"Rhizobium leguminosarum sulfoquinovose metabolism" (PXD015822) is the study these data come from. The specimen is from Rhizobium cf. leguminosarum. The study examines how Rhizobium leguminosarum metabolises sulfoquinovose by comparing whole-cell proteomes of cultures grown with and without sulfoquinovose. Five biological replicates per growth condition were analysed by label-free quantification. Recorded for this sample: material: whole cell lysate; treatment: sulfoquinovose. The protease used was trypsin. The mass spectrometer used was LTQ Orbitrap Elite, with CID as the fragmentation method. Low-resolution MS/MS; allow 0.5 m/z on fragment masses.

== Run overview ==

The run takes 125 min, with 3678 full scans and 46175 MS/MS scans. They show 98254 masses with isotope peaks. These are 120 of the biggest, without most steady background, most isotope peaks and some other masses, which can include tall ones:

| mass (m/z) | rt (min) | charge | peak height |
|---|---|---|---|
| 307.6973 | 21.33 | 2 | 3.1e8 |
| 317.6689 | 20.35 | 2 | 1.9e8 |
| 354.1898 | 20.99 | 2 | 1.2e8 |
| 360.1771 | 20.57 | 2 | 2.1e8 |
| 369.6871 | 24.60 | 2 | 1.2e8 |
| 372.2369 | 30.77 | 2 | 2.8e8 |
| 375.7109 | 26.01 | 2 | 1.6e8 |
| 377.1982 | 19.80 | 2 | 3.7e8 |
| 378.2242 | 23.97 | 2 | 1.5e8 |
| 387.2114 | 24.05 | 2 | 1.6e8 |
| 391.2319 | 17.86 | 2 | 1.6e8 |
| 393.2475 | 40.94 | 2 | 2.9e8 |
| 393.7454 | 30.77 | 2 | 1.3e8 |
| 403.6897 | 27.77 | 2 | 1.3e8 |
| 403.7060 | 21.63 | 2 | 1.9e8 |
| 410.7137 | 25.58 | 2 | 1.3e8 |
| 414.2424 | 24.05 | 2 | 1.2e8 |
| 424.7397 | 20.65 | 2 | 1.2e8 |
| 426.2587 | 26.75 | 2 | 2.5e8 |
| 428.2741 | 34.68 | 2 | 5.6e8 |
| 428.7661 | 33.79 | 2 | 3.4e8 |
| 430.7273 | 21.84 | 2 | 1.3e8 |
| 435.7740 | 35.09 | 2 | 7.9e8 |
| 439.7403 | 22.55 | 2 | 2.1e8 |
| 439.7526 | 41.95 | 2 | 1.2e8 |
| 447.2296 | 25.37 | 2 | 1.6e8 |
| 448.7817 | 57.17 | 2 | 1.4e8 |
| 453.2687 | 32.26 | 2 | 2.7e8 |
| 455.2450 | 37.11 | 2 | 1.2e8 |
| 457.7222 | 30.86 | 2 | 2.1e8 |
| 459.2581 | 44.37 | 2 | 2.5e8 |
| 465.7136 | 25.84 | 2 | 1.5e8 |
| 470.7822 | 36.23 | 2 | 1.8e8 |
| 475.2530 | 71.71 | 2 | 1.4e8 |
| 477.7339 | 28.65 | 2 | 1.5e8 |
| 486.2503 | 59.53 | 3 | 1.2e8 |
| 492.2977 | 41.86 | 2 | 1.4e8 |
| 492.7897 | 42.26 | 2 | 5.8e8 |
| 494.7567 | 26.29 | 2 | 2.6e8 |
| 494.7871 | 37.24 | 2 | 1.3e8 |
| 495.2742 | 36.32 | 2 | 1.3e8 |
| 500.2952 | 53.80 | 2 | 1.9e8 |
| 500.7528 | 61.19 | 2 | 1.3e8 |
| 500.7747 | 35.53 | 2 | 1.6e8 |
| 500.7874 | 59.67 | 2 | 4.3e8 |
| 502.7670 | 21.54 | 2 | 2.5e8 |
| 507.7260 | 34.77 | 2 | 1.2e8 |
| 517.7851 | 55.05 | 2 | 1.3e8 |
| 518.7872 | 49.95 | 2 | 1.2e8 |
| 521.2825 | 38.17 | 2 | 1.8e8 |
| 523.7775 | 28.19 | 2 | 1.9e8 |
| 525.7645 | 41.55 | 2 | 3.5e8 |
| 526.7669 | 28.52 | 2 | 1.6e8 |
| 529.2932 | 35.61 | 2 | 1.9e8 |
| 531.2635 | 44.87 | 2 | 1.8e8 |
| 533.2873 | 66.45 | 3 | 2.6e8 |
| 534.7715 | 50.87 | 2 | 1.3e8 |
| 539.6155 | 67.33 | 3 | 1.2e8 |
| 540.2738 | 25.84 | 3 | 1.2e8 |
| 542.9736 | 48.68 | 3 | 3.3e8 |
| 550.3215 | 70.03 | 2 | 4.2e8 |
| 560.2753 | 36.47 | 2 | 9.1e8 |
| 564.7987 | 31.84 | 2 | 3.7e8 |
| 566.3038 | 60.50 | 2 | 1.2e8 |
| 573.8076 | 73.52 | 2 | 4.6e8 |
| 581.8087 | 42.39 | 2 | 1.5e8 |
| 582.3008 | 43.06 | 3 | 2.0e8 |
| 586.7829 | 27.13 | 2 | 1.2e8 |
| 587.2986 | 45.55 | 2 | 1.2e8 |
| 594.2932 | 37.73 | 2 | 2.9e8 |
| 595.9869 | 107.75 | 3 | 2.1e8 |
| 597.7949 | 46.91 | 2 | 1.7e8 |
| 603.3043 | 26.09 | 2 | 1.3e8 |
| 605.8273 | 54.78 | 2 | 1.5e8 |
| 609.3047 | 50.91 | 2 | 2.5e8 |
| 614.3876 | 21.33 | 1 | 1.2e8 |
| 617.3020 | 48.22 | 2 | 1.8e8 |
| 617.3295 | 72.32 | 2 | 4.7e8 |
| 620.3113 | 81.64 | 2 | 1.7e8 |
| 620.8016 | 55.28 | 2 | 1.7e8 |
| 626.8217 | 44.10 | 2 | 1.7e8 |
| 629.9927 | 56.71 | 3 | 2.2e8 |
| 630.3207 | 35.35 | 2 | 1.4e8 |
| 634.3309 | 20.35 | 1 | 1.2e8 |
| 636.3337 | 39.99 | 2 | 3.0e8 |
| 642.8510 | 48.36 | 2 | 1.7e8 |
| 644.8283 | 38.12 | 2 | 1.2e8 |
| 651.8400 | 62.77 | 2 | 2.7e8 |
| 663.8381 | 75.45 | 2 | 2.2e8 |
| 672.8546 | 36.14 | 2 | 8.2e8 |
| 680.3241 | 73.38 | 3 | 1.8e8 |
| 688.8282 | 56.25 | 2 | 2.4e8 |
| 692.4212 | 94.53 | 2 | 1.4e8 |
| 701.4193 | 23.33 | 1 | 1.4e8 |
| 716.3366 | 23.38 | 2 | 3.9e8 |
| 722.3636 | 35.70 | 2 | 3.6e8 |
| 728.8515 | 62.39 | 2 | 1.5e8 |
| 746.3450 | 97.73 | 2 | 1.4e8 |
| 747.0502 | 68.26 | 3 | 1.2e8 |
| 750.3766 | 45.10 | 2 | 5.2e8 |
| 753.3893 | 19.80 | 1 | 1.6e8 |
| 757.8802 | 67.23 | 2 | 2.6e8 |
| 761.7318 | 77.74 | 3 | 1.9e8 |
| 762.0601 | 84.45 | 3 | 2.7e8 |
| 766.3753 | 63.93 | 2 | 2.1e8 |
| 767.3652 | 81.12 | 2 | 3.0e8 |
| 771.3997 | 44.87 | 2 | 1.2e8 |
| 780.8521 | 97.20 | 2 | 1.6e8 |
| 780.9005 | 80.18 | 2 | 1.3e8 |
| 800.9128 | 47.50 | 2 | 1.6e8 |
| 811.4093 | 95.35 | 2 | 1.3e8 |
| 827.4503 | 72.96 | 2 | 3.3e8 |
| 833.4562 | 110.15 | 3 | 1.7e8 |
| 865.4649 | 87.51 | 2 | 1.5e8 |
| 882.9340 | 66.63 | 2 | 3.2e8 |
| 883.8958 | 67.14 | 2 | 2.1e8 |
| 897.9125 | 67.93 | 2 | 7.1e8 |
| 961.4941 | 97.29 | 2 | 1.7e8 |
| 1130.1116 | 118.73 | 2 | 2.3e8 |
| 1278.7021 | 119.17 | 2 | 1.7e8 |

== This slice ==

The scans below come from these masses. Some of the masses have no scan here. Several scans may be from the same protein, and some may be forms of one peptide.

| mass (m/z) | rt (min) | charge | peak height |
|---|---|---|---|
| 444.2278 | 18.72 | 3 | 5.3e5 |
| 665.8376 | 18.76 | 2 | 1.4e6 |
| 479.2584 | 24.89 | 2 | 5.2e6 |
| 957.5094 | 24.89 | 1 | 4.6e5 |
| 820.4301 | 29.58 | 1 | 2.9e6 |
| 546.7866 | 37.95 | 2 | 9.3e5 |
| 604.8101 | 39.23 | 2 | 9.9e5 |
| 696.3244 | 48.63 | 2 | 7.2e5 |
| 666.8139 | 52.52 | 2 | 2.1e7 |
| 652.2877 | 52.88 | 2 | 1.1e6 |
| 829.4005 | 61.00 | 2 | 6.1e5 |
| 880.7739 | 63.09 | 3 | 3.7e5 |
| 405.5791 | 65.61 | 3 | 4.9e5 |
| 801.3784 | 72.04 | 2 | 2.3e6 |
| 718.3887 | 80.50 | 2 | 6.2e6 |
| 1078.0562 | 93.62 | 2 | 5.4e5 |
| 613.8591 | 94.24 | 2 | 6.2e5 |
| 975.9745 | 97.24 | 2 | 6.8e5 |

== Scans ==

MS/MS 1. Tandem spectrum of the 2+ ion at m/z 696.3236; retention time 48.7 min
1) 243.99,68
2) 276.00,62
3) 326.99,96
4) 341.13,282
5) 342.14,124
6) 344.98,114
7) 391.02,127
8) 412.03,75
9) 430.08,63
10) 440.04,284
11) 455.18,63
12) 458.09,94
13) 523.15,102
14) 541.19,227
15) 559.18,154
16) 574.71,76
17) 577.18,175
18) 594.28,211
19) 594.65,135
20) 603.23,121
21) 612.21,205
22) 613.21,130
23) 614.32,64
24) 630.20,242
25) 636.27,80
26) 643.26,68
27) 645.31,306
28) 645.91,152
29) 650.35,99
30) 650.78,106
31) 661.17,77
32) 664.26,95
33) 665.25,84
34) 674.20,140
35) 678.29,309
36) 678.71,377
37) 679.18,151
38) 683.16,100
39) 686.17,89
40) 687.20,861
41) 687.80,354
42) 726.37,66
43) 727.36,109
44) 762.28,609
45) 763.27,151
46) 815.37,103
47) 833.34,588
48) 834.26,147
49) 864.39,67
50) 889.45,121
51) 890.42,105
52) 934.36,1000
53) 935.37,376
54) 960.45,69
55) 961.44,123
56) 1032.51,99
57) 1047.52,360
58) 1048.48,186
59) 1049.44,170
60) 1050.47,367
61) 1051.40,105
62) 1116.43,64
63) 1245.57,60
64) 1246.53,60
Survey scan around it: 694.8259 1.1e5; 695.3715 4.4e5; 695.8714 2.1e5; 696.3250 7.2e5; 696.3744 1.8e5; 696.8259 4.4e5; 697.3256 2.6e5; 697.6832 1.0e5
Peptide call: DAGTLTAANWDEK, probability 99%
From: Extracellular solute-binding protein (GR204_02025, A0A6P0B138, Rhizobium leguminosarum)
Matched peaks:
1) 243.99,68 "b3"
2) 276.00,62 "y2"
3) 326.99,96 "b4-H2O"
4) 341.13,282 "n/a"
5) 342.14,124 "n/a"
6) 344.98,114 "b4"
7) 391.02,127 "y3"
8) 412.03,75 "n/a"
9) 430.08,63 "a5"
10) 440.04,284 "n/a"
11) 455.18,63 "n/a"
12) 458.09,94 "b5"
13) 523.15,102 "n/a"
14) 541.19,227 "b6-H2O"
15) 559.18,154 "b6"
16) 574.71,76 "y10++"
17) 577.18,175 "y4"
18) 594.28,211 "n/a"
19) 594.65,135 "n/a"
20) 603.23,121 "y11++"
21) 612.21,205 "b7-H2O"
22) 613.21,130 "n/a"
23) 614.32,64 "n/a"
24) 630.20,242 "b7"
25) 636.27,80 "n/a"
26) 643.26,68 "n/a"
27) 645.31,306 "n/a"
28) 645.91,152 "n/a"
29) 650.35,99 "n/a"
30) 650.78,106 "n/a"
31) 661.17,77 "n/a"
32) 664.26,95 "n/a"
33) 665.25,84 "n/a"
34) 674.20,140 "y5-NH3"
35) 678.29,309 "n/a"
36) 678.71,377 "n/a"
37) 679.18,151 "n/a"
38) 683.16,100 "n/a"
39) 686.17,89 "n/a"
40) 687.20,861 "parent-H2O++"
41) 687.80,354 "n/a"
42) 726.37,66 "n/a"
43) 727.36,109 "n/a"
44) 762.28,609 "y6"
45) 763.27,151 "y6 isotope"
46) 815.37,103 "b9"
47) 833.34,588 "y7"
48) 834.26,147 "y7 isotope"
49) 864.39,67 "n/a"
50) 889.45,121 "n/a"
51) 890.42,105 "n/a"
52) 934.36,1000 "y8"
53) 935.37,376 "y8 isotope"
54) 960.45,69 "n/a"
55) 961.44,123 "n/a"
56) 1032.51,99 "n/a"
57) 1047.52,360 "y9"
58) 1048.48,186 "y9 isotope"
59) 1049.44,170 "n/a"
60) 1050.47,367 "n/a"
61) 1051.40,105 "n/a"
62) 1116.43,64 "b11"
63) 1245.57,60 "b12"
64) 1246.53,60 "n/a"

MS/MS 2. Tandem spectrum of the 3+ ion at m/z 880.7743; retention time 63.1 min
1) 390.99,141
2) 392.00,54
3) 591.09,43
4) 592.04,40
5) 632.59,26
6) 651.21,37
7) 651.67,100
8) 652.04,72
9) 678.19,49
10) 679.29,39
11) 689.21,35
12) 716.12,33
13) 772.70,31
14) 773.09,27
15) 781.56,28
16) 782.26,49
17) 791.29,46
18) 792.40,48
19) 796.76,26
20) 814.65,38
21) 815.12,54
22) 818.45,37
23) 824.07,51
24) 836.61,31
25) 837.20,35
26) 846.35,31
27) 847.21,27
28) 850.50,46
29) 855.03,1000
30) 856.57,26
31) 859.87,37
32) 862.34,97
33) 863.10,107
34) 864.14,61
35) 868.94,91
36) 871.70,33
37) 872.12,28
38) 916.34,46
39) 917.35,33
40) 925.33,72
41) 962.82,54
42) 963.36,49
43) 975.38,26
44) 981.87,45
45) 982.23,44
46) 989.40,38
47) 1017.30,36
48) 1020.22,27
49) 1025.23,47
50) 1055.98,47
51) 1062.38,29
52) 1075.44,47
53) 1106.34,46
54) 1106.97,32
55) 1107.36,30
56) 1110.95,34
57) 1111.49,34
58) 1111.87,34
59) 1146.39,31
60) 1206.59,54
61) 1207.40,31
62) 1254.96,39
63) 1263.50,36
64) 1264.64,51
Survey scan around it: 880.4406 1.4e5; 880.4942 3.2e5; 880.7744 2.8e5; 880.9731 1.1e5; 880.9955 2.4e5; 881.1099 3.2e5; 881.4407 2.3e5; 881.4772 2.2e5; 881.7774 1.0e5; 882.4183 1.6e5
Peptide call: MPSLTADGPHAAN[Deamidated]LGGSSLAISATSANK, probability 45%; else MPSLTADGPHAANLGGSSLAISATSANK selected as M+1, probability 35%; else MPSLTADGPHAANLGGSSLAISATSAN[Deamidated]K, probability 5%
A deamidated peptide is hard to tell from a heavier isotope of the unmodified one.
From: Extracellular solute-binding protein (GR204_02025, A0A6P0B138, Rhizobium leguminosarum)
Matched peaks (best match):
1) 390.99,141 "n/a"
2) 392.00,54 "n/a"
3) 591.09,43 "n/a"
4) 592.04,40 "n/a"
5) 632.59,26 "n/a"
6) 651.21,37 "n/a"
7) 651.67,100 "n/a"
8) 652.04,72 "n/a"
9) 678.19,49 "y7"
10) 679.29,39 "n/a"
11) 689.21,35 "n/a"
12) 716.12,33 "b7"
13) 772.70,31 "n/a"
14) 773.09,27 "n/a"
15) 781.56,28 "n/a"
16) 782.26,49 "n/a"
17) 791.29,46 "y8"
18) 792.40,48 "n/a"
19) 796.76,26 "n/a"
20) 814.65,38 "n/a"
21) 815.12,54 "n/a"
22) 818.45,37 "n/a"
23) 824.07,51 "n/a"
24) 836.61,31 "n/a"
25) 837.20,35 "n/a"
26) 846.35,31 "n/a"
27) 847.21,27 "n/a"
28) 850.50,46 "n/a"
29) 855.03,1000 "n/a"
30) 856.57,26 "n/a"
31) 859.87,37 "n/a"
32) 862.34,97 "y9"
33) 863.10,107 "n/a"
34) 864.14,61 "n/a"
35) 868.94,91 "n/a"
36) 871.70,33 "n/a"
37) 872.12,28 "n/a"
38) 916.34,46 "n/a"
39) 917.35,33 "n/a"
40) 925.33,72 "n/a"
41) 962.82,54 "n/a"
42) 963.36,49 "n/a"
43) 975.38,26 "y10"
44) 981.87,45 "n/a"
45) 982.23,44 "n/a"
46) 989.40,38 "b10-H2O"
47) 1017.30,36 "n/a"
48) 1020.22,27 "n/a"
49) 1025.23,47 "n/a"
50) 1055.98,47 "y23++"
51) 1062.38,29 "y11"
52) 1075.44,47 "n/a"
53) 1106.34,46 "n/a"
54) 1106.97,32 "n/a"
55) 1107.36,30 "n/a"
56) 1110.95,34 "n/a"
57) 1111.49,34 "b24++"
58) 1111.87,34 "n/a"
59) 1146.39,31 "n/a"
60) 1206.59,54 "n/a"
61) 1207.40,31 "n/a"
62) 1254.96,39 "n/a"
63) 1263.50,36 "y14"
64) 1264.64,51 "b13"

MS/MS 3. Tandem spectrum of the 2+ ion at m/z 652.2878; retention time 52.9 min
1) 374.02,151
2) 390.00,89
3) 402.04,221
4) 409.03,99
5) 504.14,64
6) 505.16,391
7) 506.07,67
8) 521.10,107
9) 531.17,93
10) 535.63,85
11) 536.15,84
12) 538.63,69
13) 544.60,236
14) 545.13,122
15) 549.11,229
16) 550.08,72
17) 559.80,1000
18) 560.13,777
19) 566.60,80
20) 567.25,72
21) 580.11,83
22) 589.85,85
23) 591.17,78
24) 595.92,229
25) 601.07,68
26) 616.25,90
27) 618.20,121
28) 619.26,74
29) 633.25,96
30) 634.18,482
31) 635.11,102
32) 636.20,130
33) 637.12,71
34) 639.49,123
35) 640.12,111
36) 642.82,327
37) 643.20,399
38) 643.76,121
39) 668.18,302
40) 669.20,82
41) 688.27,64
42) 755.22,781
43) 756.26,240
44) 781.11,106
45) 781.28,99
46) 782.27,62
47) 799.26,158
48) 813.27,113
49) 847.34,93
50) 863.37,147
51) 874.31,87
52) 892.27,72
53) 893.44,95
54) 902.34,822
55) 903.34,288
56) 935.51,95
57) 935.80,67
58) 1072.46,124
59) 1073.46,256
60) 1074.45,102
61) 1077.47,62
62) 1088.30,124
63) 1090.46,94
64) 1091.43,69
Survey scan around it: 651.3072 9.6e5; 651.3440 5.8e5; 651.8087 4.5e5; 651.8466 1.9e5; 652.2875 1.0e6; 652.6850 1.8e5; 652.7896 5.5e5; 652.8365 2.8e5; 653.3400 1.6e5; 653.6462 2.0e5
Peptide call: SGAWFSYN[Deamidated]SQR, probability 85%; else SGAWFSYNSQ[Deamidated]R, probability 15%
The site of the modification is ambiguous.
From: Protein RecA (recA, B5ZRG2, Rhizobium leguminosarum)
Matched peaks (best match):
1) 374.02,151 "a4"
2) 390.00,89 "y3"
3) 402.04,221 "b4"
4) 409.03,99 "n/a"
5) 504.14,64 "n/a"
6) 505.16,391 "y4"
7) 506.07,67 "y4 isotope"
8) 521.10,107 "n/a"
9) 531.17,93 "b5-H2O"
10) 535.63,85 "n/a"
11) 536.15,84 "n/a"
12) 538.63,69 "n/a"
13) 544.60,236 "y8++"
14) 545.13,122 "n/a"
15) 549.11,229 "b5"
16) 550.08,72 "b5 isotope"
17) 559.80,1000 "n/a"
18) 560.13,777 "n/a"
19) 566.60,80 "n/a"
20) 567.25,72 "n/a"
21) 580.11,83 "n/a"
22) 589.85,85 "n/a"
23) 591.17,78 "n/a"
24) 595.92,229 "n/a"
25) 601.07,68 "n/a"
26) 616.25,90 "n/a"
27) 618.20,121 "b6-H2O"
28) 619.26,74 "n/a"
29) 633.25,96 "n/a"
30) 634.18,482 "n/a"
31) 635.11,102 "n/a"
32) 636.20,130 "b6"
33) 637.12,71 "b6 isotope"
34) 639.49,123 "n/a"
35) 640.12,111 "n/a"
36) 642.82,327 "n/a"
37) 643.20,399 "parent-H2O++"
38) 643.76,121 "n/a"
39) 668.18,302 "y5"
40) 669.20,82 "y5 isotope"
41) 688.27,64 "n/a"
42) 755.22,781 "y6"
43) 756.26,240 "y6 isotope"
44) 781.11,106 "n/a"
45) 781.28,99 "b7-H2O"
46) 782.27,62 "b7-H2O isotope"
47) 799.26,158 "b7"
48) 813.27,113 "n/a"
49) 847.34,93 "n/a"
50) 863.37,147 "n/a"
51) 874.31,87 "n/a"
52) 892.27,72 "n/a"
53) 893.44,95 "n/a"
54) 902.34,822 "y7"
55) 903.34,288 "y7 isotope"
56) 935.51,95 "n/a"
57) 935.80,67 "n/a"
58) 1072.46,124 "n/a"
59) 1073.46,256 "n/a"
60) 1074.45,102 "n/a"
61) 1077.47,62 "n/a"
62) 1088.30,124 "y8"
63) 1090.46,94 "n/a"
64) 1091.43,69 "n/a"

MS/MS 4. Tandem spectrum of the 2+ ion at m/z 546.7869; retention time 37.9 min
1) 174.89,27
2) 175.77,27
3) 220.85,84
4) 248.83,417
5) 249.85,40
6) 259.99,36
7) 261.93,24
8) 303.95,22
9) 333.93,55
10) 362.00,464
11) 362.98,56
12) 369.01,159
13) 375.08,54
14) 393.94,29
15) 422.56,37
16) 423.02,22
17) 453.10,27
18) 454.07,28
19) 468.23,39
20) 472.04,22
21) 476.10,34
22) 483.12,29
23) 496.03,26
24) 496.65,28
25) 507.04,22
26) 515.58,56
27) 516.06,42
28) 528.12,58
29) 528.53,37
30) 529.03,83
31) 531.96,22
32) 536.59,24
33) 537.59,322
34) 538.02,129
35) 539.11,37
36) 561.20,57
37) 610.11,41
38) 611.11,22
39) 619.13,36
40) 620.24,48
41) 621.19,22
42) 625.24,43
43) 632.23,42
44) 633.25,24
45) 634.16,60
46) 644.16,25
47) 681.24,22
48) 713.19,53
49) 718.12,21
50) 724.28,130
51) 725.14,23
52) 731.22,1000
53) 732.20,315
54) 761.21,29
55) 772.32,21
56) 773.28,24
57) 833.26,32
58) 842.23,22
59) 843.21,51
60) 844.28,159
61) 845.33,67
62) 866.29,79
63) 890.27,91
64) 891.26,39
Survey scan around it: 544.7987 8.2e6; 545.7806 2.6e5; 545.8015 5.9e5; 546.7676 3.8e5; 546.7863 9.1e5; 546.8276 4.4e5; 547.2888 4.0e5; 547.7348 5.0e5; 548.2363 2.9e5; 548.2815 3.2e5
Peptide call: [Gln->pyro-Glu]-QHLPGTSELK, probability 55%
From: Uncharacterized protein (DLJ82_1897, A0A2Z4YFZ1, Rhizobium leguminosarum), if the peptide is right
Matched peaks:
1) 174.89,27 "n/a"
2) 175.77,27 "n/a"
3) 220.85,84 "a2"
4) 248.83,417 "b2"
5) 249.85,40 "n/a"
6) 259.99,36 "y2"
7) 261.93,24 "n/a"
8) 303.95,22 "n/a"
9) 333.93,55 "n/a"
10) 362.00,464 "b3"
11) 362.98,56 "b3 isotope"
12) 369.01,159 "n/a"
13) 375.08,54 "n/a"
14) 393.94,29 "n/a"
15) 422.56,37 "n/a"
16) 423.02,22 "n/a"
17) 453.10,27 "n/a"
18) 454.07,28 "n/a"
19) 468.23,39 "n/a"
20) 472.04,22 "n/a"
21) 476.10,34 "y4"
22) 483.12,29 "n/a"
23) 496.03,26 "n/a"
24) 496.65,28 "n/a"
25) 507.04,22 "n/a"
26) 515.58,56 "n/a"
27) 516.06,42 "b5"
28) 528.12,58 "n/a"
29) 528.53,37 "n/a"
30) 529.03,83 "n/a"
31) 531.96,22 "n/a"
32) 536.59,24 "n/a"
33) 537.59,322 "parent-H2O++"
34) 538.02,129 "n/a"
35) 539.11,37 "n/a"
36) 561.20,57 "n/a"
37) 610.11,41 "n/a"
38) 611.11,22 "n/a"
39) 619.13,36 "n/a"
40) 620.24,48 "n/a"
41) 621.19,22 "n/a"
42) 625.24,43 "n/a"
43) 632.23,42 "n/a"
44) 633.25,24 "n/a"
45) 634.16,60 "y6"
46) 644.16,25 "n/a"
47) 681.24,22 "n/a"
48) 713.19,53 "y7-H2O"
49) 718.12,21 "n/a"
50) 724.28,130 "n/a"
51) 725.14,23 "n/a"
52) 731.22,1000 "y7"
53) 732.20,315 "y7 isotope"
54) 761.21,29 "n/a"
55) 772.32,21 "n/a"
56) 773.28,24 "n/a"
57) 833.26,32 "b8"
58) 842.23,22 "n/a"
59) 843.21,51 "n/a"
60) 844.28,159 "y8"
61) 845.33,67 "y8 isotope"
62) 866.29,79 "n/a"
63) 890.27,91 "n/a"
64) 891.26,39 "n/a"

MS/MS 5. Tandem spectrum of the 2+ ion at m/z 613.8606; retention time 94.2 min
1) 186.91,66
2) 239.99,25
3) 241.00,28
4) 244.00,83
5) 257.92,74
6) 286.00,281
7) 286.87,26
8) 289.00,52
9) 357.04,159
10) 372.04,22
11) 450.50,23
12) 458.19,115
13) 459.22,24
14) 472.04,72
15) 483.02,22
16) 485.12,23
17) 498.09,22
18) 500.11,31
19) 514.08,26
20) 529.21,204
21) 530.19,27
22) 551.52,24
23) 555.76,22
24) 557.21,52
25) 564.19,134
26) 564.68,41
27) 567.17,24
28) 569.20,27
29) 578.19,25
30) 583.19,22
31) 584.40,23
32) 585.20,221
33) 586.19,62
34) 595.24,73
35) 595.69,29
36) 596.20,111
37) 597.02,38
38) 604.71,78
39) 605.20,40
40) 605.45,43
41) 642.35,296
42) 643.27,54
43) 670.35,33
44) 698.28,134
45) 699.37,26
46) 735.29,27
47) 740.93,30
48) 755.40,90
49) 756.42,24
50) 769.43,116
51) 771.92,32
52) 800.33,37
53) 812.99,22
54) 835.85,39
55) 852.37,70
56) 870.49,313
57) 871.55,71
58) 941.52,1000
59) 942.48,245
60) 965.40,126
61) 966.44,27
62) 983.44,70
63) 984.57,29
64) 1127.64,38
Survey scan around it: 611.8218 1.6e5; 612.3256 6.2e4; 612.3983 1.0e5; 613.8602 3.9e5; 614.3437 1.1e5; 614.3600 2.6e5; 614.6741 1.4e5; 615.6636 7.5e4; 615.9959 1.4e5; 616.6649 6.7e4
Peptide call: VWADILATLPK, probability 99%
From: Extracellular solute-binding protein (GR204_02025, A0A6P0B138, Rhizobium leguminosarum)
Matched peaks:
1) 186.91,66 "n/a"
2) 239.99,25 "n/a"
3) 241.00,28 "n/a"
4) 244.00,83 "y2"
5) 257.92,74 "n/a"
6) 286.00,281 "b2"
7) 286.87,26 "n/a"
8) 289.00,52 "n/a"
9) 357.04,159 "b3"
10) 372.04,22 "n/a"
11) 450.50,23 "n/a"
12) 458.19,115 "y4"
13) 459.22,24 "y4 isotope"
14) 472.04,72 "b4"
15) 483.02,22 "n/a"
16) 485.12,23 "n/a"
17) 498.09,22 "n/a"
18) 500.11,31 "n/a"
19) 514.08,26 "n/a"
20) 529.21,204 "y5"
21) 530.19,27 "y5 isotope"
22) 551.52,24 "n/a"
23) 555.76,22 "n/a"
24) 557.21,52 "a5"
25) 564.19,134 "y10++"
26) 564.68,41 "n/a"
27) 567.17,24 "b5-H2O"
28) 569.20,27 "n/a"
29) 578.19,25 "n/a"
30) 583.19,22 "n/a"
31) 584.40,23 "n/a"
32) 585.20,221 "b5"
33) 586.19,62 "b5 isotope"
34) 595.24,73 "n/a"
35) 595.69,29 "n/a"
36) 596.20,111 "n/a"
37) 597.02,38 "n/a"
38) 604.71,78 "parent-H2O++"
39) 605.20,40 "n/a"
40) 605.45,43 "n/a"
41) 642.35,296 "y6"
42) 643.27,54 "y6 isotope"
43) 670.35,33 "n/a"
44) 698.28,134 "b6"
45) 699.37,26 "b6 isotope"
46) 735.29,27 "n/a"
47) 740.93,30 "n/a"
48) 755.40,90 "y7"
49) 756.42,24 "y7 isotope"
50) 769.43,116 "b7"
51) 771.92,32 "n/a"
52) 800.33,37 "n/a"
53) 812.99,22 "n/a"
54) 835.85,39 "n/a"
55) 852.37,70 "n/a"
56) 870.49,313 "y8"
57) 871.55,71 "y8 isotope"
58) 941.52,1000 "y9"
59) 942.48,245 "y9 isotope"
60) 965.40,126 "b9-H2O"
61) 966.44,27 "b9-H2O isotope"
62) 983.44,70 "b9"
63) 984.57,29 "b9 isotope"
64) 1127.64,38 "y10"

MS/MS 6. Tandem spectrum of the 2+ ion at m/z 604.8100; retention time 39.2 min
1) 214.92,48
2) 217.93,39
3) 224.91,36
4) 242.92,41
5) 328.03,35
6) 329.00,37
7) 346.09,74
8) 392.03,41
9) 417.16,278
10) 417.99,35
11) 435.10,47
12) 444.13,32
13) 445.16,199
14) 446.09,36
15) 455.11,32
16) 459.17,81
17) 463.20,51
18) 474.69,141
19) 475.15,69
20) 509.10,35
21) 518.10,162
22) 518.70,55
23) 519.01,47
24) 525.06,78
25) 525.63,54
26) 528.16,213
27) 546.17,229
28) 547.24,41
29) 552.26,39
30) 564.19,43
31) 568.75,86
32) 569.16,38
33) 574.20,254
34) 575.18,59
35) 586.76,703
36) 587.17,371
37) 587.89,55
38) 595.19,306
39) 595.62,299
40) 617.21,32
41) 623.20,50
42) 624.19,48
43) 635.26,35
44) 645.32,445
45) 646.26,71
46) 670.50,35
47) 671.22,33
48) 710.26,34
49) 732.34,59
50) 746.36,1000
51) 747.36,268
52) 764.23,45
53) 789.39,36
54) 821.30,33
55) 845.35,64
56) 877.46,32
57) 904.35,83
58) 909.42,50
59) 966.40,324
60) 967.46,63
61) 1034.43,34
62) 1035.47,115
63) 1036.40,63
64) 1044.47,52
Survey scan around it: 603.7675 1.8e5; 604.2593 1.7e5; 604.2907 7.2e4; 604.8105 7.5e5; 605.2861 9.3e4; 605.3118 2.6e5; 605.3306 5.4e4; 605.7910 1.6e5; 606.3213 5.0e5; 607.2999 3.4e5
Peptide call: ELGYTADIQAK, probability 99%
From: Extracellular solute-binding protein (GR204_02025, A0A6P0B138, Rhizobium leguminosarum)
Matched peaks:
1) 214.92,48 "n/a"
2) 217.93,39 "y2"
3) 224.91,36 "n/a"
4) 242.92,41 "n/a"
5) 328.03,35 "n/a"
6) 329.00,37 "n/a"
7) 346.09,74 "y3"
8) 392.03,41 "n/a"
9) 417.16,278 "n/a"
10) 417.99,35 "n/a"
11) 435.10,47 "a4"
12) 444.13,32 "n/a"
13) 445.16,199 "b4-H2O"
14) 446.09,36 "b4-H2O isotope"
15) 455.11,32 "y8++"
16) 459.17,81 "y4"
17) 463.20,51 "b4"
18) 474.69,141 "y9-H2O++"
19) 475.15,69 "n/a"
20) 509.10,35 "n/a"
21) 518.10,162 "n/a"
22) 518.70,55 "n/a"
23) 519.01,47 "n/a"
24) 525.06,78 "n/a"
25) 525.63,54 "n/a"
26) 528.16,213 "n/a"
27) 546.17,229 "b5-H2O"
28) 547.24,41 "b5-H2O isotope"
29) 552.26,39 "n/a"
30) 564.19,43 "b5"
31) 568.75,86 "n/a"
32) 569.16,38 "n/a"
33) 574.20,254 "y5"
34) 575.18,59 "y5 isotope"
35) 586.76,703 "n/a"
36) 587.17,371 "n/a"
37) 587.89,55 "n/a"
38) 595.19,306 "n/a"
39) 595.62,299 "parent-H2O++"
40) 617.21,32 "b6-H2O"
41) 623.20,50 "n/a"
42) 624.19,48 "n/a"
43) 635.26,35 "b6"
44) 645.32,445 "y6"
45) 646.26,71 "y6 isotope"
46) 670.50,35 "n/a"
47) 671.22,33 "n/a"
48) 710.26,34 "n/a"
49) 732.34,59 "n/a"
50) 746.36,1000 "y7"
51) 747.36,268 "y7 isotope"
52) 764.23,45 "n/a"
53) 789.39,36 "n/a"
54) 821.30,33 "n/a"
55) 845.35,64 "b8-H2O"
56) 877.46,32 "n/a"
57) 904.35,83 "n/a"
58) 909.42,50 "y8"
59) 966.40,324 "y9"
60) 967.46,63 "y9 isotope"
61) 1034.43,34 "a10"
62) 1035.47,115 "n/a"
63) 1036.40,63 "n/a"
64) 1044.47,52 "b10-H2O"

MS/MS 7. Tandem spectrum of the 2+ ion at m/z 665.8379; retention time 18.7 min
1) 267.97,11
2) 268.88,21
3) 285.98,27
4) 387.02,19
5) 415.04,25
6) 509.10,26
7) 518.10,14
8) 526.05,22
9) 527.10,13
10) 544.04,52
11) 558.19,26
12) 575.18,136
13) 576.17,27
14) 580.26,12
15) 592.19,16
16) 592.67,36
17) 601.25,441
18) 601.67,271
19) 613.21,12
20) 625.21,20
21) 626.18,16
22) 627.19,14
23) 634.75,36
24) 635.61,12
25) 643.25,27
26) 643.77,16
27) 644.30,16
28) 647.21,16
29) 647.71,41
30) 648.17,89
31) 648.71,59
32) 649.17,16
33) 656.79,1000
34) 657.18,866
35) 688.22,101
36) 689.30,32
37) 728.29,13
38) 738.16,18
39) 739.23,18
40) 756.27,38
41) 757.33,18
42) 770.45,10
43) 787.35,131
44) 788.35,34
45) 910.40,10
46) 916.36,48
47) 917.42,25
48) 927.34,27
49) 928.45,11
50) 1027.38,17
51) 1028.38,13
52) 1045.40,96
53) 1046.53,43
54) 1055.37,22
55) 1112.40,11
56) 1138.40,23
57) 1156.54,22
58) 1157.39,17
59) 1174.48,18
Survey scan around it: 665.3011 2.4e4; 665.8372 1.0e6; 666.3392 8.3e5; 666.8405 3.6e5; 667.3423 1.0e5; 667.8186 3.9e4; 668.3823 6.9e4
Peptide call: EREEVIGNQTR, probability 99%
From: Protein RecA (recA, B5ZRG2, Rhizobium leguminosarum)
Matched peaks:
1) 267.97,11 "n/a"
2) 268.88,21 "b2-NH3"
3) 285.98,27 "b2"
4) 387.02,19 "n/a"
5) 415.04,25 "b3"
6) 509.10,26 "n/a"
7) 518.10,14 "n/a"
8) 526.05,22 "b4-H2O"
9) 527.10,13 "n/a"
10) 544.04,52 "b4"
11) 558.19,26 "y5-NH3"
12) 575.18,136 "y5"
13) 576.17,27 "y5 isotope"
14) 580.26,12 "n/a"
15) 592.19,16 "n/a"
16) 592.67,36 "n/a"
17) 601.25,441 "y10++"
18) 601.67,271 "n/a"
19) 613.21,12 "n/a"
20) 625.21,20 "n/a"
21) 626.18,16 "n/a"
22) 627.19,14 "n/a"
23) 634.75,36 "n/a"
24) 635.61,12 "n/a"
25) 643.25,27 "b5"
26) 643.77,16 "n/a"
27) 644.30,16 "n/a"
28) 647.21,16 "n/a"
29) 647.71,41 "n/a"
30) 648.17,89 "n/a"
31) 648.71,59 "n/a"
32) 649.17,16 "n/a"
33) 656.79,1000 "parent-H2O++"
34) 657.18,866 "n/a"
35) 688.22,101 "y6"
36) 689.30,32 "y6 isotope"
37) 728.29,13 "n/a"
38) 738.16,18 "n/a"
39) 739.23,18 "n/a"
40) 756.27,38 "b6"
41) 757.33,18 "b6 isotope"
42) 770.45,10 "n/a"
43) 787.35,131 "y7"
44) 788.35,34 "y7 isotope"
45) 910.40,10 "n/a"
46) 916.36,48 "y8"
47) 917.42,25 "y8 isotope"
48) 927.34,27 "b8"
49) 928.45,11 "b8 isotope"
50) 1027.38,17 "n/a"
51) 1028.38,13 "n/a"
52) 1045.40,96 "y9"
53) 1046.53,43 "y9 isotope"
54) 1055.37,22 "b9"
55) 1112.40,11 "n/a"
56) 1138.40,23 "b10-H2O"
57) 1156.54,22 "b10"
58) 1157.39,17 "b10 isotope"
59) 1174.48,18 "n/a"

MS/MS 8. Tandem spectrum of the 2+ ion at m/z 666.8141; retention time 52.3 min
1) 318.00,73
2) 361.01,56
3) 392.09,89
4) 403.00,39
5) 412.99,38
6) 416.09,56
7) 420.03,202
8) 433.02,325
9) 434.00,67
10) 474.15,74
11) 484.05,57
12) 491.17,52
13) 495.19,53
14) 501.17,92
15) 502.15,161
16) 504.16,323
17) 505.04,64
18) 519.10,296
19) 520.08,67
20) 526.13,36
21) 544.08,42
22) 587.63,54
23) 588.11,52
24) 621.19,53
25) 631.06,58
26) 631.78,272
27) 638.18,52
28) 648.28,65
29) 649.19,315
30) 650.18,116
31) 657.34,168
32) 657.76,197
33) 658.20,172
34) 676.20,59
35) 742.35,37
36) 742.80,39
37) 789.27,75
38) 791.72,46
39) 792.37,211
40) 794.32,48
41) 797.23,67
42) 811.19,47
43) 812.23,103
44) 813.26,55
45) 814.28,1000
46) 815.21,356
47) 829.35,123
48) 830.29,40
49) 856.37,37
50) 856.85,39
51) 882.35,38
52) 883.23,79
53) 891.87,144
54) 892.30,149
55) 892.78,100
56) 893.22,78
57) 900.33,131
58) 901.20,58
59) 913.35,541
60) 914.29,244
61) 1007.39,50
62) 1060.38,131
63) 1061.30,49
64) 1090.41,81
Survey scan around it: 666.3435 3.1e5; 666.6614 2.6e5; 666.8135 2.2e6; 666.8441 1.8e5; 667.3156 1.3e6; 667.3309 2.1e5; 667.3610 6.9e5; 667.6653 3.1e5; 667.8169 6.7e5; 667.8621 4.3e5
Peptide call: no reliable match

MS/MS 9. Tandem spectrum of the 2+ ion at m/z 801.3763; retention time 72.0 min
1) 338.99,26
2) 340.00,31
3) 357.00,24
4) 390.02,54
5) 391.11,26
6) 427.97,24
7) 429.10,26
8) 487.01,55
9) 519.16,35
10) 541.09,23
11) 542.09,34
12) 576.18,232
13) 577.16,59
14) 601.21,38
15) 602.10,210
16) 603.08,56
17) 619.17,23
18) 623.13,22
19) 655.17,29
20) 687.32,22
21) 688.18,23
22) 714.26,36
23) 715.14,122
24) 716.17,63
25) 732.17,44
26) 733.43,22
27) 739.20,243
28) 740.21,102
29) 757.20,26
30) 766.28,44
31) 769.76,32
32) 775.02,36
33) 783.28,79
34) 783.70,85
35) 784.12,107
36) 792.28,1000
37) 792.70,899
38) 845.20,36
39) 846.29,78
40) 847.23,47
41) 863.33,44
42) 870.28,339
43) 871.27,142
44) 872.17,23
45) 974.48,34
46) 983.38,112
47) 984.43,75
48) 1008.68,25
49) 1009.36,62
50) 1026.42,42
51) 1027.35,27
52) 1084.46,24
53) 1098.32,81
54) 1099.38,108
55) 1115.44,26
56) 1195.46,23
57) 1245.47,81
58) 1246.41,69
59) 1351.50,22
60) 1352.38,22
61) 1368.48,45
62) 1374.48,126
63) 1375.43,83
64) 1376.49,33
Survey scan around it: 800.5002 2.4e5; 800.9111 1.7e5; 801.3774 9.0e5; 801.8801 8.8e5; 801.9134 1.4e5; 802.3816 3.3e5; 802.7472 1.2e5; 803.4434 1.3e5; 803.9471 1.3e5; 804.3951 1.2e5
Peptide call: QVEFDIMYGEGVSK, probability 99%
From: Protein RecA (recA, B5ZRG2, Rhizobium leguminosarum)
Matched peaks:
1) 338.99,26 "b3-H2O"
2) 340.00,31 "b3-NH3"
3) 357.00,24 "b3"
4) 390.02,54 "y4"
5) 391.11,26 "n/a"
6) 427.97,24 "n/a"
7) 429.10,26 "n/a"
8) 487.01,55 "n/a"
9) 519.16,35 "y5"
10) 541.09,23 "n/a"
11) 542.09,34 "n/a"
12) 576.18,232 "y6"
13) 577.16,59 "y6 isotope"
14) 601.21,38 "b5-H2O"
15) 602.10,210 "b5-NH3"
16) 603.08,56 "b5-NH3 isotope"
17) 619.17,23 "b5"
18) 623.13,22 "y11++"
19) 655.17,29 "n/a"
20) 687.32,22 "n/a"
21) 688.18,23 "n/a"
22) 714.26,36 "b6-H2O"
23) 715.14,122 "b6-NH3"
24) 716.17,63 "b6-NH3 isotope"
25) 732.17,44 "b6"
26) 733.43,22 "n/a"
27) 739.20,243 "y7"
28) 740.21,102 "y7 isotope"
29) 757.20,26 "n/a"
30) 766.28,44 "n/a"
31) 769.76,32 "n/a"
32) 775.02,36 "n/a"
33) 783.28,79 "n/a"
34) 783.70,85 "n/a"
35) 784.12,107 "n/a"
36) 792.28,1000 "parent-H2O++"
37) 792.70,899 "n/a"
38) 845.20,36 "b7-H2O"
39) 846.29,78 "b7-NH3"
40) 847.23,47 "b7-NH3 isotope"
41) 863.33,44 "b7"
42) 870.28,339 "y8"
43) 871.27,142 "y8 isotope"
44) 872.17,23 "n/a"
45) 974.48,34 "n/a"
46) 983.38,112 "y9"
47) 984.43,75 "y9 isotope"
48) 1008.68,25 "n/a"
49) 1009.36,62 "b8-NH3"
50) 1026.42,42 "b8"
51) 1027.35,27 "b8 isotope"
52) 1084.46,24 "n/a"
53) 1098.32,81 "y10"
54) 1099.38,108 "n/a"
55) 1115.44,26 "n/a"
56) 1195.46,23 "b10-NH3"
57) 1245.47,81 "y11"
58) 1246.41,69 "y11 isotope"
59) 1351.50,22 "b12-NH3"
60) 1352.38,22 "b12-NH3 isotope"
61) 1368.48,45 "b12"
62) 1374.48,126 "y12"
63) 1375.43,83 "y12 isotope"
64) 1376.49,33 "n/a"

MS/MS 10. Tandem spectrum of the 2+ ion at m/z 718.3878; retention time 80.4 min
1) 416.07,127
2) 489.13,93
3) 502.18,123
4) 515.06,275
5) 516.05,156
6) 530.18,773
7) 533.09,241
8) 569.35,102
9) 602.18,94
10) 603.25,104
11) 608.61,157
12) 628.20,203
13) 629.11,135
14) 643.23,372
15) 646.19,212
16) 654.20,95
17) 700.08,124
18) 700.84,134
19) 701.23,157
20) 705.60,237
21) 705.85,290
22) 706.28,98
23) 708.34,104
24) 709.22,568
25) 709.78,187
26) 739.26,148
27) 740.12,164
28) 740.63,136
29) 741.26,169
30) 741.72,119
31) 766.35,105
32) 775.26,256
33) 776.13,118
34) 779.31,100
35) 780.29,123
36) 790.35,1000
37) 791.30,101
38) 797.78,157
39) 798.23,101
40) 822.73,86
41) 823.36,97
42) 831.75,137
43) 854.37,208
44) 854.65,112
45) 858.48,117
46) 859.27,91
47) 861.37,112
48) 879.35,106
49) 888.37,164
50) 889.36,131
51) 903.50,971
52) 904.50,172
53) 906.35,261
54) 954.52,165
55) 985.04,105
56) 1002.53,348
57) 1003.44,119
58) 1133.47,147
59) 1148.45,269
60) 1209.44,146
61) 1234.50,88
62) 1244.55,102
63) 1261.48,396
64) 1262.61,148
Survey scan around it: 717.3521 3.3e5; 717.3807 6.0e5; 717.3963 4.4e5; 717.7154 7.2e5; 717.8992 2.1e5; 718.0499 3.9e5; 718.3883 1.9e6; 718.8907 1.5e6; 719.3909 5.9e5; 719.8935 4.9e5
Peptide call: SNTMVIFINQIR, probability 99%
From: Protein RecA (recA, B5ZRG2, Rhizobium leguminosarum)
Matched peaks:
1) 416.07,127 "b4-H2O or y3"
2) 489.13,93 "n/a"
3) 502.18,123 "n/a"
4) 515.06,275 "b5-H2O"
5) 516.05,156 "n/a"
6) 530.18,773 "y4"
7) 533.09,241 "b5"
8) 569.35,102 "n/a"
9) 602.18,94 "n/a"
10) 603.25,104 "n/a"
11) 608.61,157 "n/a"
12) 628.20,203 "b6-H2O"
13) 629.11,135 "n/a"
14) 643.23,372 "y5"
15) 646.19,212 "b6"
16) 654.20,95 "n/a"
17) 700.08,124 "n/a"
18) 700.84,134 "n/a"
19) 701.23,157 "n/a"
20) 705.60,237 "n/a"
21) 705.85,290 "n/a"
22) 706.28,98 "n/a"
23) 708.34,104 "n/a"
24) 709.22,568 "parent-H2O++"
25) 709.78,187 "n/a"
26) 739.26,148 "n/a"
27) 740.12,164 "n/a"
28) 740.63,136 "n/a"
29) 741.26,169 "n/a"
30) 741.72,119 "n/a"
31) 766.35,105 "n/a"
32) 775.26,256 "b7-H2O"
33) 776.13,118 "b7-H2O isotope"
34) 779.31,100 "n/a"
35) 780.29,123 "n/a"
36) 790.35,1000 "y6"
37) 791.30,101 "y6 isotope"
38) 797.78,157 "n/a"
39) 798.23,101 "n/a"
40) 822.73,86 "n/a"
41) 823.36,97 "n/a"
42) 831.75,137 "n/a"
43) 854.37,208 "n/a"
44) 854.65,112 "n/a"
45) 858.48,117 "n/a"
46) 859.27,91 "n/a"
47) 861.37,112 "n/a"
48) 879.35,106 "n/a"
49) 888.37,164 "b8-H2O"
50) 889.36,131 "n/a"
51) 903.50,971 "y7"
52) 904.50,172 "y7 isotope"
53) 906.35,261 "b8"
54) 954.52,165 "n/a"
55) 985.04,105 "n/a"
56) 1002.53,348 "y8"
57) 1003.44,119 "y8 isotope"
58) 1133.47,147 "y9"
59) 1148.45,269 "b10"
60) 1209.44,146 "n/a"
61) 1234.50,88 "y10"
62) 1244.55,102 "b11-NH3"
63) 1261.48,396 "b11"
64) 1262.61,148 "b11 isotope"

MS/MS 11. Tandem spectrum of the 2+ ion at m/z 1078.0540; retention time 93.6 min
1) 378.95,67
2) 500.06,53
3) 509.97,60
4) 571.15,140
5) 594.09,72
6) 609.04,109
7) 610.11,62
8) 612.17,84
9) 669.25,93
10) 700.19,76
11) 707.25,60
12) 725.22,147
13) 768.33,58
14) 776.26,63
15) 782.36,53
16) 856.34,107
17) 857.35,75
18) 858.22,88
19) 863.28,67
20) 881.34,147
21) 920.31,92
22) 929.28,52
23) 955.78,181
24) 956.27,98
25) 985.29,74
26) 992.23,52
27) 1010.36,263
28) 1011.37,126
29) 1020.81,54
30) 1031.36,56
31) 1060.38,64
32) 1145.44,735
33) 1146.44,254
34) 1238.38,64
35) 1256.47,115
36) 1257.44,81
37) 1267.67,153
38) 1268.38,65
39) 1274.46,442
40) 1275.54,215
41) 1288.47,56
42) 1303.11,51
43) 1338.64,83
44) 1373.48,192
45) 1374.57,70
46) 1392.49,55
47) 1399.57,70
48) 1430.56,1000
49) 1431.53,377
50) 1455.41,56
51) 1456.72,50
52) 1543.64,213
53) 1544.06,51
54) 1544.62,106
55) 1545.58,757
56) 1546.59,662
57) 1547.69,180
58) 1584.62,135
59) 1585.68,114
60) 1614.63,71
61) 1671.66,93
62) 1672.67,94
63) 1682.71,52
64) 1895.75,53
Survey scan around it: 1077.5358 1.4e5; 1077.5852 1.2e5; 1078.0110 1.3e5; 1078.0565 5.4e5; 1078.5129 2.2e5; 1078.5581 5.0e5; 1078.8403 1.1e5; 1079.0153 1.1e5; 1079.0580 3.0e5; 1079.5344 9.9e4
Peptide call: PLSWGAIGVEPQGYEPDVLK, probability 90%
Matched peaks:
1) 378.95,67 "n/a"
2) 500.06,53 "n/a"
3) 509.97,60 "n/a"
4) 571.15,140 "y5"
5) 594.09,72 "b6-H2O"
6) 609.04,109 "n/a"
7) 610.11,62 "n/a"
8) 612.17,84 "b6"
9) 669.25,93 "n/a"
10) 700.19,76 "y6"
11) 707.25,60 "b7-H2O"
12) 725.22,147 "b7"
13) 768.33,58 "n/a"
14) 776.26,63 "n/a"
15) 782.36,53 "b8"
16) 856.34,107 "n/a"
17) 857.35,75 "n/a"
18) 858.22,88 "n/a"
19) 863.28,67 "n/a"
20) 881.34,147 "b9"
21) 920.31,92 "y8"
22) 929.28,52 "y17++"
23) 955.78,181 "n/a"
24) 956.27,98 "n/a"
25) 985.29,74 "n/a"
26) 992.23,52 "b10-H2O"
27) 1010.36,263 "b10"
28) 1011.37,126 "b10 isotope"
29) 1020.81,54 "n/a"
30) 1031.36,56 "y9-NH3"
31) 1060.38,64 "n/a"
32) 1145.44,735 "y10"
33) 1146.44,254 "y10 isotope"
34) 1238.38,64 "n/a"
35) 1256.47,115 "y11-H2O"
36) 1257.44,81 "n/a"
37) 1267.67,153 "n/a"
38) 1268.38,65 "n/a"
39) 1274.46,442 "y11"
40) 1275.54,215 "n/a"
41) 1288.47,56 "n/a"
42) 1303.11,51 "n/a"
43) 1338.64,83 "n/a"
44) 1373.48,192 "y12"
45) 1374.57,70 "y12 isotope"
46) 1392.49,55 "n/a"
47) 1399.57,70 "n/a"
48) 1430.56,1000 "y13"
49) 1431.53,377 "y13 isotope"
50) 1455.41,56 "n/a"
51) 1456.72,50 "n/a"
52) 1543.64,213 "y14"
53) 1544.06,51 "n/a"
54) 1544.62,106 "n/a"
55) 1545.58,757 "n/a"
56) 1546.59,662 "n/a"
57) 1547.69,180 "n/a"
58) 1584.62,135 "b15"
59) 1585.68,114 "b15 isotope"
60) 1614.63,71 "y15"
61) 1671.66,93 "y16"
62) 1672.67,94 "y16 isotope"
63) 1682.71,52 "n/a"
64) 1895.75,53 "b18"

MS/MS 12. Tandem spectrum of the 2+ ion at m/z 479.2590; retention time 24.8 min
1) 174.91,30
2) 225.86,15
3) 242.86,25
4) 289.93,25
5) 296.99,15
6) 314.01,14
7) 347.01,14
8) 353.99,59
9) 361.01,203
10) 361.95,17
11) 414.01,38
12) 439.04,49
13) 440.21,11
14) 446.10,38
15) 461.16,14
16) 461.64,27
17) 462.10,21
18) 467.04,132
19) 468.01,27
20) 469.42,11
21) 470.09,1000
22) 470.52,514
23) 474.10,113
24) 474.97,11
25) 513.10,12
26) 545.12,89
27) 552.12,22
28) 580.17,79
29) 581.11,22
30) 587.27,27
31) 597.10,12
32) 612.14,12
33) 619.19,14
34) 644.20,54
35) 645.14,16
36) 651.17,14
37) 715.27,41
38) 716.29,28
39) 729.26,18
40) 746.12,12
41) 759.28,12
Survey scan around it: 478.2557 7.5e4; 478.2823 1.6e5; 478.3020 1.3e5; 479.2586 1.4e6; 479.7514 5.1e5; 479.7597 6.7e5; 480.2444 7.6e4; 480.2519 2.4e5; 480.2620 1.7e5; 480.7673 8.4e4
Peptide call: QNAGLIADR, probability 99%
From: Protein RecA (recA, B5ZRG2, Rhizobium leguminosarum)
Matched peaks:
1) 174.91,30 "y1"
2) 225.86,15 "n/a"
3) 242.86,25 "b2"
4) 289.93,25 "y2"
5) 296.99,15 "n/a"
6) 314.01,14 "n/a"
7) 347.01,14 "n/a"
8) 353.99,59 "b4-NH3"
9) 361.01,203 "y3"
10) 361.95,17 "y3 isotope"
11) 414.01,38 "n/a"
12) 439.04,49 "n/a"
13) 440.21,11 "n/a"
14) 446.10,38 "n/a"
15) 461.16,14 "n/a"
16) 461.64,27 "n/a"
17) 462.10,21 "n/a"
18) 467.04,132 "b5-NH3"
19) 468.01,27 "b5-NH3 isotope"
20) 469.42,11 "n/a"
21) 470.09,1000 "parent-H2O++"
22) 470.52,514 "n/a"
23) 474.10,113 "y4"
24) 474.97,11 "y4 isotope"
25) 513.10,12 "n/a"
26) 545.12,89 "n/a"
27) 552.12,22 "n/a"
28) 580.17,79 "b6-NH3"
29) 581.11,22 "b6-NH3 isotope"
30) 587.27,27 "y5"
31) 597.10,12 "n/a"
32) 612.14,12 "n/a"
33) 619.19,14 "n/a"
34) 644.20,54 "y6"
35) 645.14,16 "y6 isotope"
36) 651.17,14 "n/a"
37) 715.27,41 "y7"
38) 716.29,28 "n/a"
39) 729.26,18 "n/a"
40) 746.12,12 "n/a"
41) 759.28,12 "n/a"

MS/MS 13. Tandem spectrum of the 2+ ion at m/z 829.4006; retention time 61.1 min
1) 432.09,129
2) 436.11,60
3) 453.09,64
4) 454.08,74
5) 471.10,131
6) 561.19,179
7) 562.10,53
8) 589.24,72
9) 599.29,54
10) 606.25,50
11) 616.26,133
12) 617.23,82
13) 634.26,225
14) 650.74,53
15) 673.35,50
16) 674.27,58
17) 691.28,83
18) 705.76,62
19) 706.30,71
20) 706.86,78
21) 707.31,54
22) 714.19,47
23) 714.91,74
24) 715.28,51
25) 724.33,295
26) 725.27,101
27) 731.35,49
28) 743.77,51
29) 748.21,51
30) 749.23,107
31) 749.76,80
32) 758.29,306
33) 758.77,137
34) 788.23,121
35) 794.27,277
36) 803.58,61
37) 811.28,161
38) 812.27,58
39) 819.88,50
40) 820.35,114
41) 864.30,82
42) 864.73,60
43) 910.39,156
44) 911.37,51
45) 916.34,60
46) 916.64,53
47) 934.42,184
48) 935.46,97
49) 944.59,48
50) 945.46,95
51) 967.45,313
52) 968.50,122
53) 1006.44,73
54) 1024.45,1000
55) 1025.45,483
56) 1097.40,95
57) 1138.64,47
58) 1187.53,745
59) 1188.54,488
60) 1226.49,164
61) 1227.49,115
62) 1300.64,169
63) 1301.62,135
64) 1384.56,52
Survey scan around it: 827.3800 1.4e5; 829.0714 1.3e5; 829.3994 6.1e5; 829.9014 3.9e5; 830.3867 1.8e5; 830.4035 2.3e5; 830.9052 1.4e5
Peptide call: AASQLYGGWYEGTVR, probability 99%
From: Extracellular solute-binding protein (GR204_02025, A0A6P0B138, Rhizobium leguminosarum)
Matched peaks:
1) 432.09,129 "y4"
2) 436.11,60 "n/a"
3) 453.09,64 "n/a"
4) 454.08,74 "b5-NH3"
5) 471.10,131 "b5"
6) 561.19,179 "y5"
7) 562.10,53 "y5 isotope"
8) 589.24,72 "n/a"
9) 599.29,54 "n/a"
10) 606.25,50 "a6"
11) 616.26,133 "b6-H2O"
12) 617.23,82 "n/a"
13) 634.26,225 "b6"
14) 650.74,53 "y11++"
15) 673.35,50 "b7-H2O"
16) 674.27,58 "b7-NH3"
17) 691.28,83 "b7"
18) 705.76,62 "n/a"
19) 706.30,71 "y6-H2O"
20) 706.86,78 "n/a"
21) 707.31,54 "n/a"
22) 714.19,47 "n/a"
23) 714.91,74 "y12++"
24) 715.28,51 "n/a"
25) 724.33,295 "y6"
26) 725.27,101 "y6 isotope"
27) 731.35,49 "b8-NH3"
28) 743.77,51 "n/a"
29) 748.21,51 "b8"
30) 749.23,107 "n/a"
31) 749.76,80 "n/a"
32) 758.29,306 "y13++"
33) 758.77,137 "n/a"
34) 788.23,121 "n/a"
35) 794.27,277 "n/a"
36) 803.58,61 "n/a"
37) 811.28,161 "n/a"
38) 812.27,58 "n/a"
39) 819.88,50 "n/a"
40) 820.35,114 "parent-H2O++"
41) 864.30,82 "n/a"
42) 864.73,60 "n/a"
43) 910.39,156 "y7"
44) 911.37,51 "y7 isotope"
45) 916.34,60 "b9-H2O"
46) 916.64,53 "n/a"
47) 934.42,184 "b9"
48) 935.46,97 "b9 isotope"
49) 944.59,48 "n/a"
50) 945.46,95 "n/a"
51) 967.45,313 "y8"
52) 968.50,122 "y8 isotope"
53) 1006.44,73 "y9-H2O"
54) 1024.45,1000 "y9"
55) 1025.45,483 "y9 isotope"
56) 1097.40,95 "b10"
57) 1138.64,47 "n/a"
58) 1187.53,745 "y10"
59) 1188.54,488 "y10 isotope"
60) 1226.49,164 "b11"
61) 1227.49,115 "b11 isotope"
62) 1300.64,169 "y11"
63) 1301.62,135 "y11 isotope"
64) 1384.56,52 "b13"

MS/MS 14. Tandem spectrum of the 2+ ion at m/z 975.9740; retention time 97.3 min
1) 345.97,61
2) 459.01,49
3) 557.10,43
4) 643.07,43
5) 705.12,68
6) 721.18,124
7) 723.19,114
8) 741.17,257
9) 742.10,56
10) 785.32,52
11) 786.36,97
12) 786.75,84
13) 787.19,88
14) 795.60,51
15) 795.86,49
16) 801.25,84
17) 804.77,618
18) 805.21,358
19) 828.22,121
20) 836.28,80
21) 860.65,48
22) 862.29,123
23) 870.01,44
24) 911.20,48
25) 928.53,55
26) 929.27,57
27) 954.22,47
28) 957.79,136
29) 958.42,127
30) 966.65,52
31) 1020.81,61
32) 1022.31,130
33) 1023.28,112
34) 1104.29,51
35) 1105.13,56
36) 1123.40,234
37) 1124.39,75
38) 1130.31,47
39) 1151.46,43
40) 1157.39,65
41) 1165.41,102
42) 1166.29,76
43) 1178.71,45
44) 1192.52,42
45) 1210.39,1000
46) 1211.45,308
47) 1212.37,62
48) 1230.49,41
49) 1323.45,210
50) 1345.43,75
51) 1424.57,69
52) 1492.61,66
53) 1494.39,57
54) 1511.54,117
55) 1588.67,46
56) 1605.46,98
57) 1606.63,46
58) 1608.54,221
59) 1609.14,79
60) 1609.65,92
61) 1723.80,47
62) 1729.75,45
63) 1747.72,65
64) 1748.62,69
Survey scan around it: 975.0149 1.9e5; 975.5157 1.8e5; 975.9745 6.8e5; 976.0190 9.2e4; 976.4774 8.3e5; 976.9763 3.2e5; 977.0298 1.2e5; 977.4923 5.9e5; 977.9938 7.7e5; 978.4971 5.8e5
Peptide call: AGVDPSTISTWDDFIAAGK, probability 99%
From: Extracellular solute-binding protein (GR204_02025, A0A6P0B138, Rhizobium leguminosarum)
Matched peaks:
1) 345.97,61 "y4"
2) 459.01,49 "y5"
3) 557.10,43 "n/a"
4) 643.07,43 "n/a"
5) 705.12,68 "n/a"
6) 721.18,124 "y7"
7) 723.19,114 "b8-H2O"
8) 741.17,257 "b8"
9) 742.10,56 "b8 isotope"
10) 785.32,52 "n/a"
11) 786.36,97 "n/a"
12) 786.75,84 "n/a"
13) 787.19,88 "n/a"
14) 795.60,51 "n/a"
15) 795.86,49 "n/a"
16) 801.25,84 "n/a"
17) 804.77,618 "y15++"
18) 805.21,358 "n/a"
19) 828.22,121 "b9"
20) 836.28,80 "y8"
21) 860.65,48 "n/a"
22) 862.29,123 "y16++"
23) 870.01,44 "n/a"
24) 911.20,48 "b10-H2O"
25) 928.53,55 "n/a"
26) 929.27,57 "b10"
27) 954.22,47 "n/a"
28) 957.79,136 "n/a"
29) 958.42,127 "n/a"
30) 966.65,52 "n/a"
31) 1020.81,61 "n/a"
32) 1022.31,130 "y9"
33) 1023.28,112 "n/a"
34) 1104.29,51 "n/a"
35) 1105.13,56 "n/a"
36) 1123.40,234 "y10"
37) 1124.39,75 "y10 isotope"
38) 1130.31,47 "n/a"
39) 1151.46,43 "n/a"
40) 1157.39,65 "n/a"
41) 1165.41,102 "n/a"
42) 1166.29,76 "n/a"
43) 1178.71,45 "n/a"
44) 1192.52,42 "y11-H2O"
45) 1210.39,1000 "y11"
46) 1211.45,308 "y11 isotope"
47) 1212.37,62 "n/a"
48) 1230.49,41 "b12"
49) 1323.45,210 "y12"
50) 1345.43,75 "b13"
51) 1424.57,69 "y13"
52) 1492.61,66 "b14"
53) 1494.39,57 "n/a"
54) 1511.54,117 "y14"
55) 1588.67,46 "n/a"
56) 1605.46,98 "b15"
57) 1606.63,46 "b15 isotope"
58) 1608.54,221 "y15"
59) 1609.14,79 "n/a"
60) 1609.65,92 "n/a"
61) 1723.80,47 "n/a"
62) 1729.75,45 "b17-H2O"
63) 1747.72,65 "b17"
64) 1748.62,69 "b17 isotope"

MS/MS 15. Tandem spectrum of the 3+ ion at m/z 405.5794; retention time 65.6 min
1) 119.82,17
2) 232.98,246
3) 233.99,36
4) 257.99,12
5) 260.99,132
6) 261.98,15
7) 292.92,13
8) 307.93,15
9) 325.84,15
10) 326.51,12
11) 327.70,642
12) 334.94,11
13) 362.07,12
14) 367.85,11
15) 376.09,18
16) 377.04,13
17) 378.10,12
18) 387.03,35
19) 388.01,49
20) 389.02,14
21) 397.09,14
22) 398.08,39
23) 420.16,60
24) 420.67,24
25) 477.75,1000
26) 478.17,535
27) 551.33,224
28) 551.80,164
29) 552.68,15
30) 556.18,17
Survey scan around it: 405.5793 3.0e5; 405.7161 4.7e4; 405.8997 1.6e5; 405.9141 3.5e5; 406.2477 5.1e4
Peptide call: LFDGLLGVKPR, probability 98%
From: DUF983 domain-containing protein (A4U53_26015, A0A179BMC9, Rhizobium leguminosarum)
Matched peaks:
1) 119.82,17 "n/a"
2) 232.98,246 "a2"
3) 233.99,36 "n/a"
4) 257.99,12 "n/a"
5) 260.99,132 "b2"
6) 261.98,15 "n/a"
7) 292.92,13 "n/a"
8) 307.93,15 "n/a"
9) 325.84,15 "n/a"
10) 326.51,12 "n/a"
11) 327.70,642 "n/a"
12) 334.94,11 "n/a"
13) 362.07,12 "n/a"
14) 367.85,11 "n/a"
15) 376.09,18 "n/a"
16) 377.04,13 "n/a"
17) 378.10,12 "n/a"
18) 387.03,35 "n/a"
19) 388.01,49 "n/a"
20) 389.02,14 "n/a"
21) 397.09,14 "n/a"
22) 398.08,39 "n/a"
23) 420.16,60 "y8++"
24) 420.67,24 "n/a"
25) 477.75,1000 "y9++"
26) 478.17,535 "n/a"
27) 551.33,224 "y10++"
28) 551.80,164 "n/a"
29) 552.68,15 "n/a"
30) 556.18,17 "n/a"

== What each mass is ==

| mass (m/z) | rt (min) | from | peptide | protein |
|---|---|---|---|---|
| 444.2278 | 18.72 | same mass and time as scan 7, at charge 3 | EREEVIGNQTR | recA |
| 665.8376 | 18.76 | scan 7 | EREEVIGNQTR | recA |
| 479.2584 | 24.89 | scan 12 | QNAGLIADR | recA |
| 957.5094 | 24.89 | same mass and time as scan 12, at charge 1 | QNAGLIADR | recA |
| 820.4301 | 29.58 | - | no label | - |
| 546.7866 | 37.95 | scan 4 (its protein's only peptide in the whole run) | [Gln->pyro-Glu]-QHLPGTSELK (uncertain) | Uncharacterized protein (A0A2Z4YFZ1), if the peptide is right (rests on one peptide) |
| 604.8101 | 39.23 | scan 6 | ELGYTADIQAK | Extracellular solute-binding protein (A0A6P0B138) |
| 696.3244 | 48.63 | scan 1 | DAGTLTAANWDEK | Extracellular solute-binding protein (A0A6P0B138) |
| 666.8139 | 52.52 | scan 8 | no label | - |
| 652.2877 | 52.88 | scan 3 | SGAWFSYN[Deamidated]SQR (site uncertain) | recA |
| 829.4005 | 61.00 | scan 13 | AASQLYGGWYEGTVR | Extracellular solute-binding protein (A0A6P0B138) |
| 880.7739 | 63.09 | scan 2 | MPSLTADGPHAAN[Deamidated]LGGSSLAISATSANK (uncertain) | Extracellular solute-binding protein (A0A6P0B138) |
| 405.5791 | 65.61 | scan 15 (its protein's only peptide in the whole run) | LFDGLLGVKPR | DUF983 domain-containing protein (A0A179BMC9) (rests on one peptide) |
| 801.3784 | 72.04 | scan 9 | QVEFDIMYGEGVSK | recA |
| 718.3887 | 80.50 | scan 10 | SNTMVIFINQIR | recA |
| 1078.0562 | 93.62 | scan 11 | PLSWGAIGVEPQGYEPDVLK | - |
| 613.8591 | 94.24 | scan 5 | VWADILATLPK | Extracellular solute-binding protein (A0A6P0B138) |
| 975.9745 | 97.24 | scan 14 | AGVDPSTISTWDDFIAAGK | Extracellular solute-binding protein (A0A6P0B138) |

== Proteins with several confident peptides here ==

- Scans 1, 2, 5, 6, 13 and 14: 6 peptides of Extracellular solute-binding protein (GR204_02025, A0A6P0B138, Rhizobium leguminosarum). These scans cover residues 107-117, 154-172, 233-245, 254-268, 283-310 and 361-371 of its 424 residues.
- Scans 3, 7, 9, 10 and 12: 5 peptides of Protein RecA (recA, B5ZRG2, Rhizobium leguminosarum). These scans cover residues 196-207, 244-254, 268-281, 298-308 and 336-344 of its 362 residues.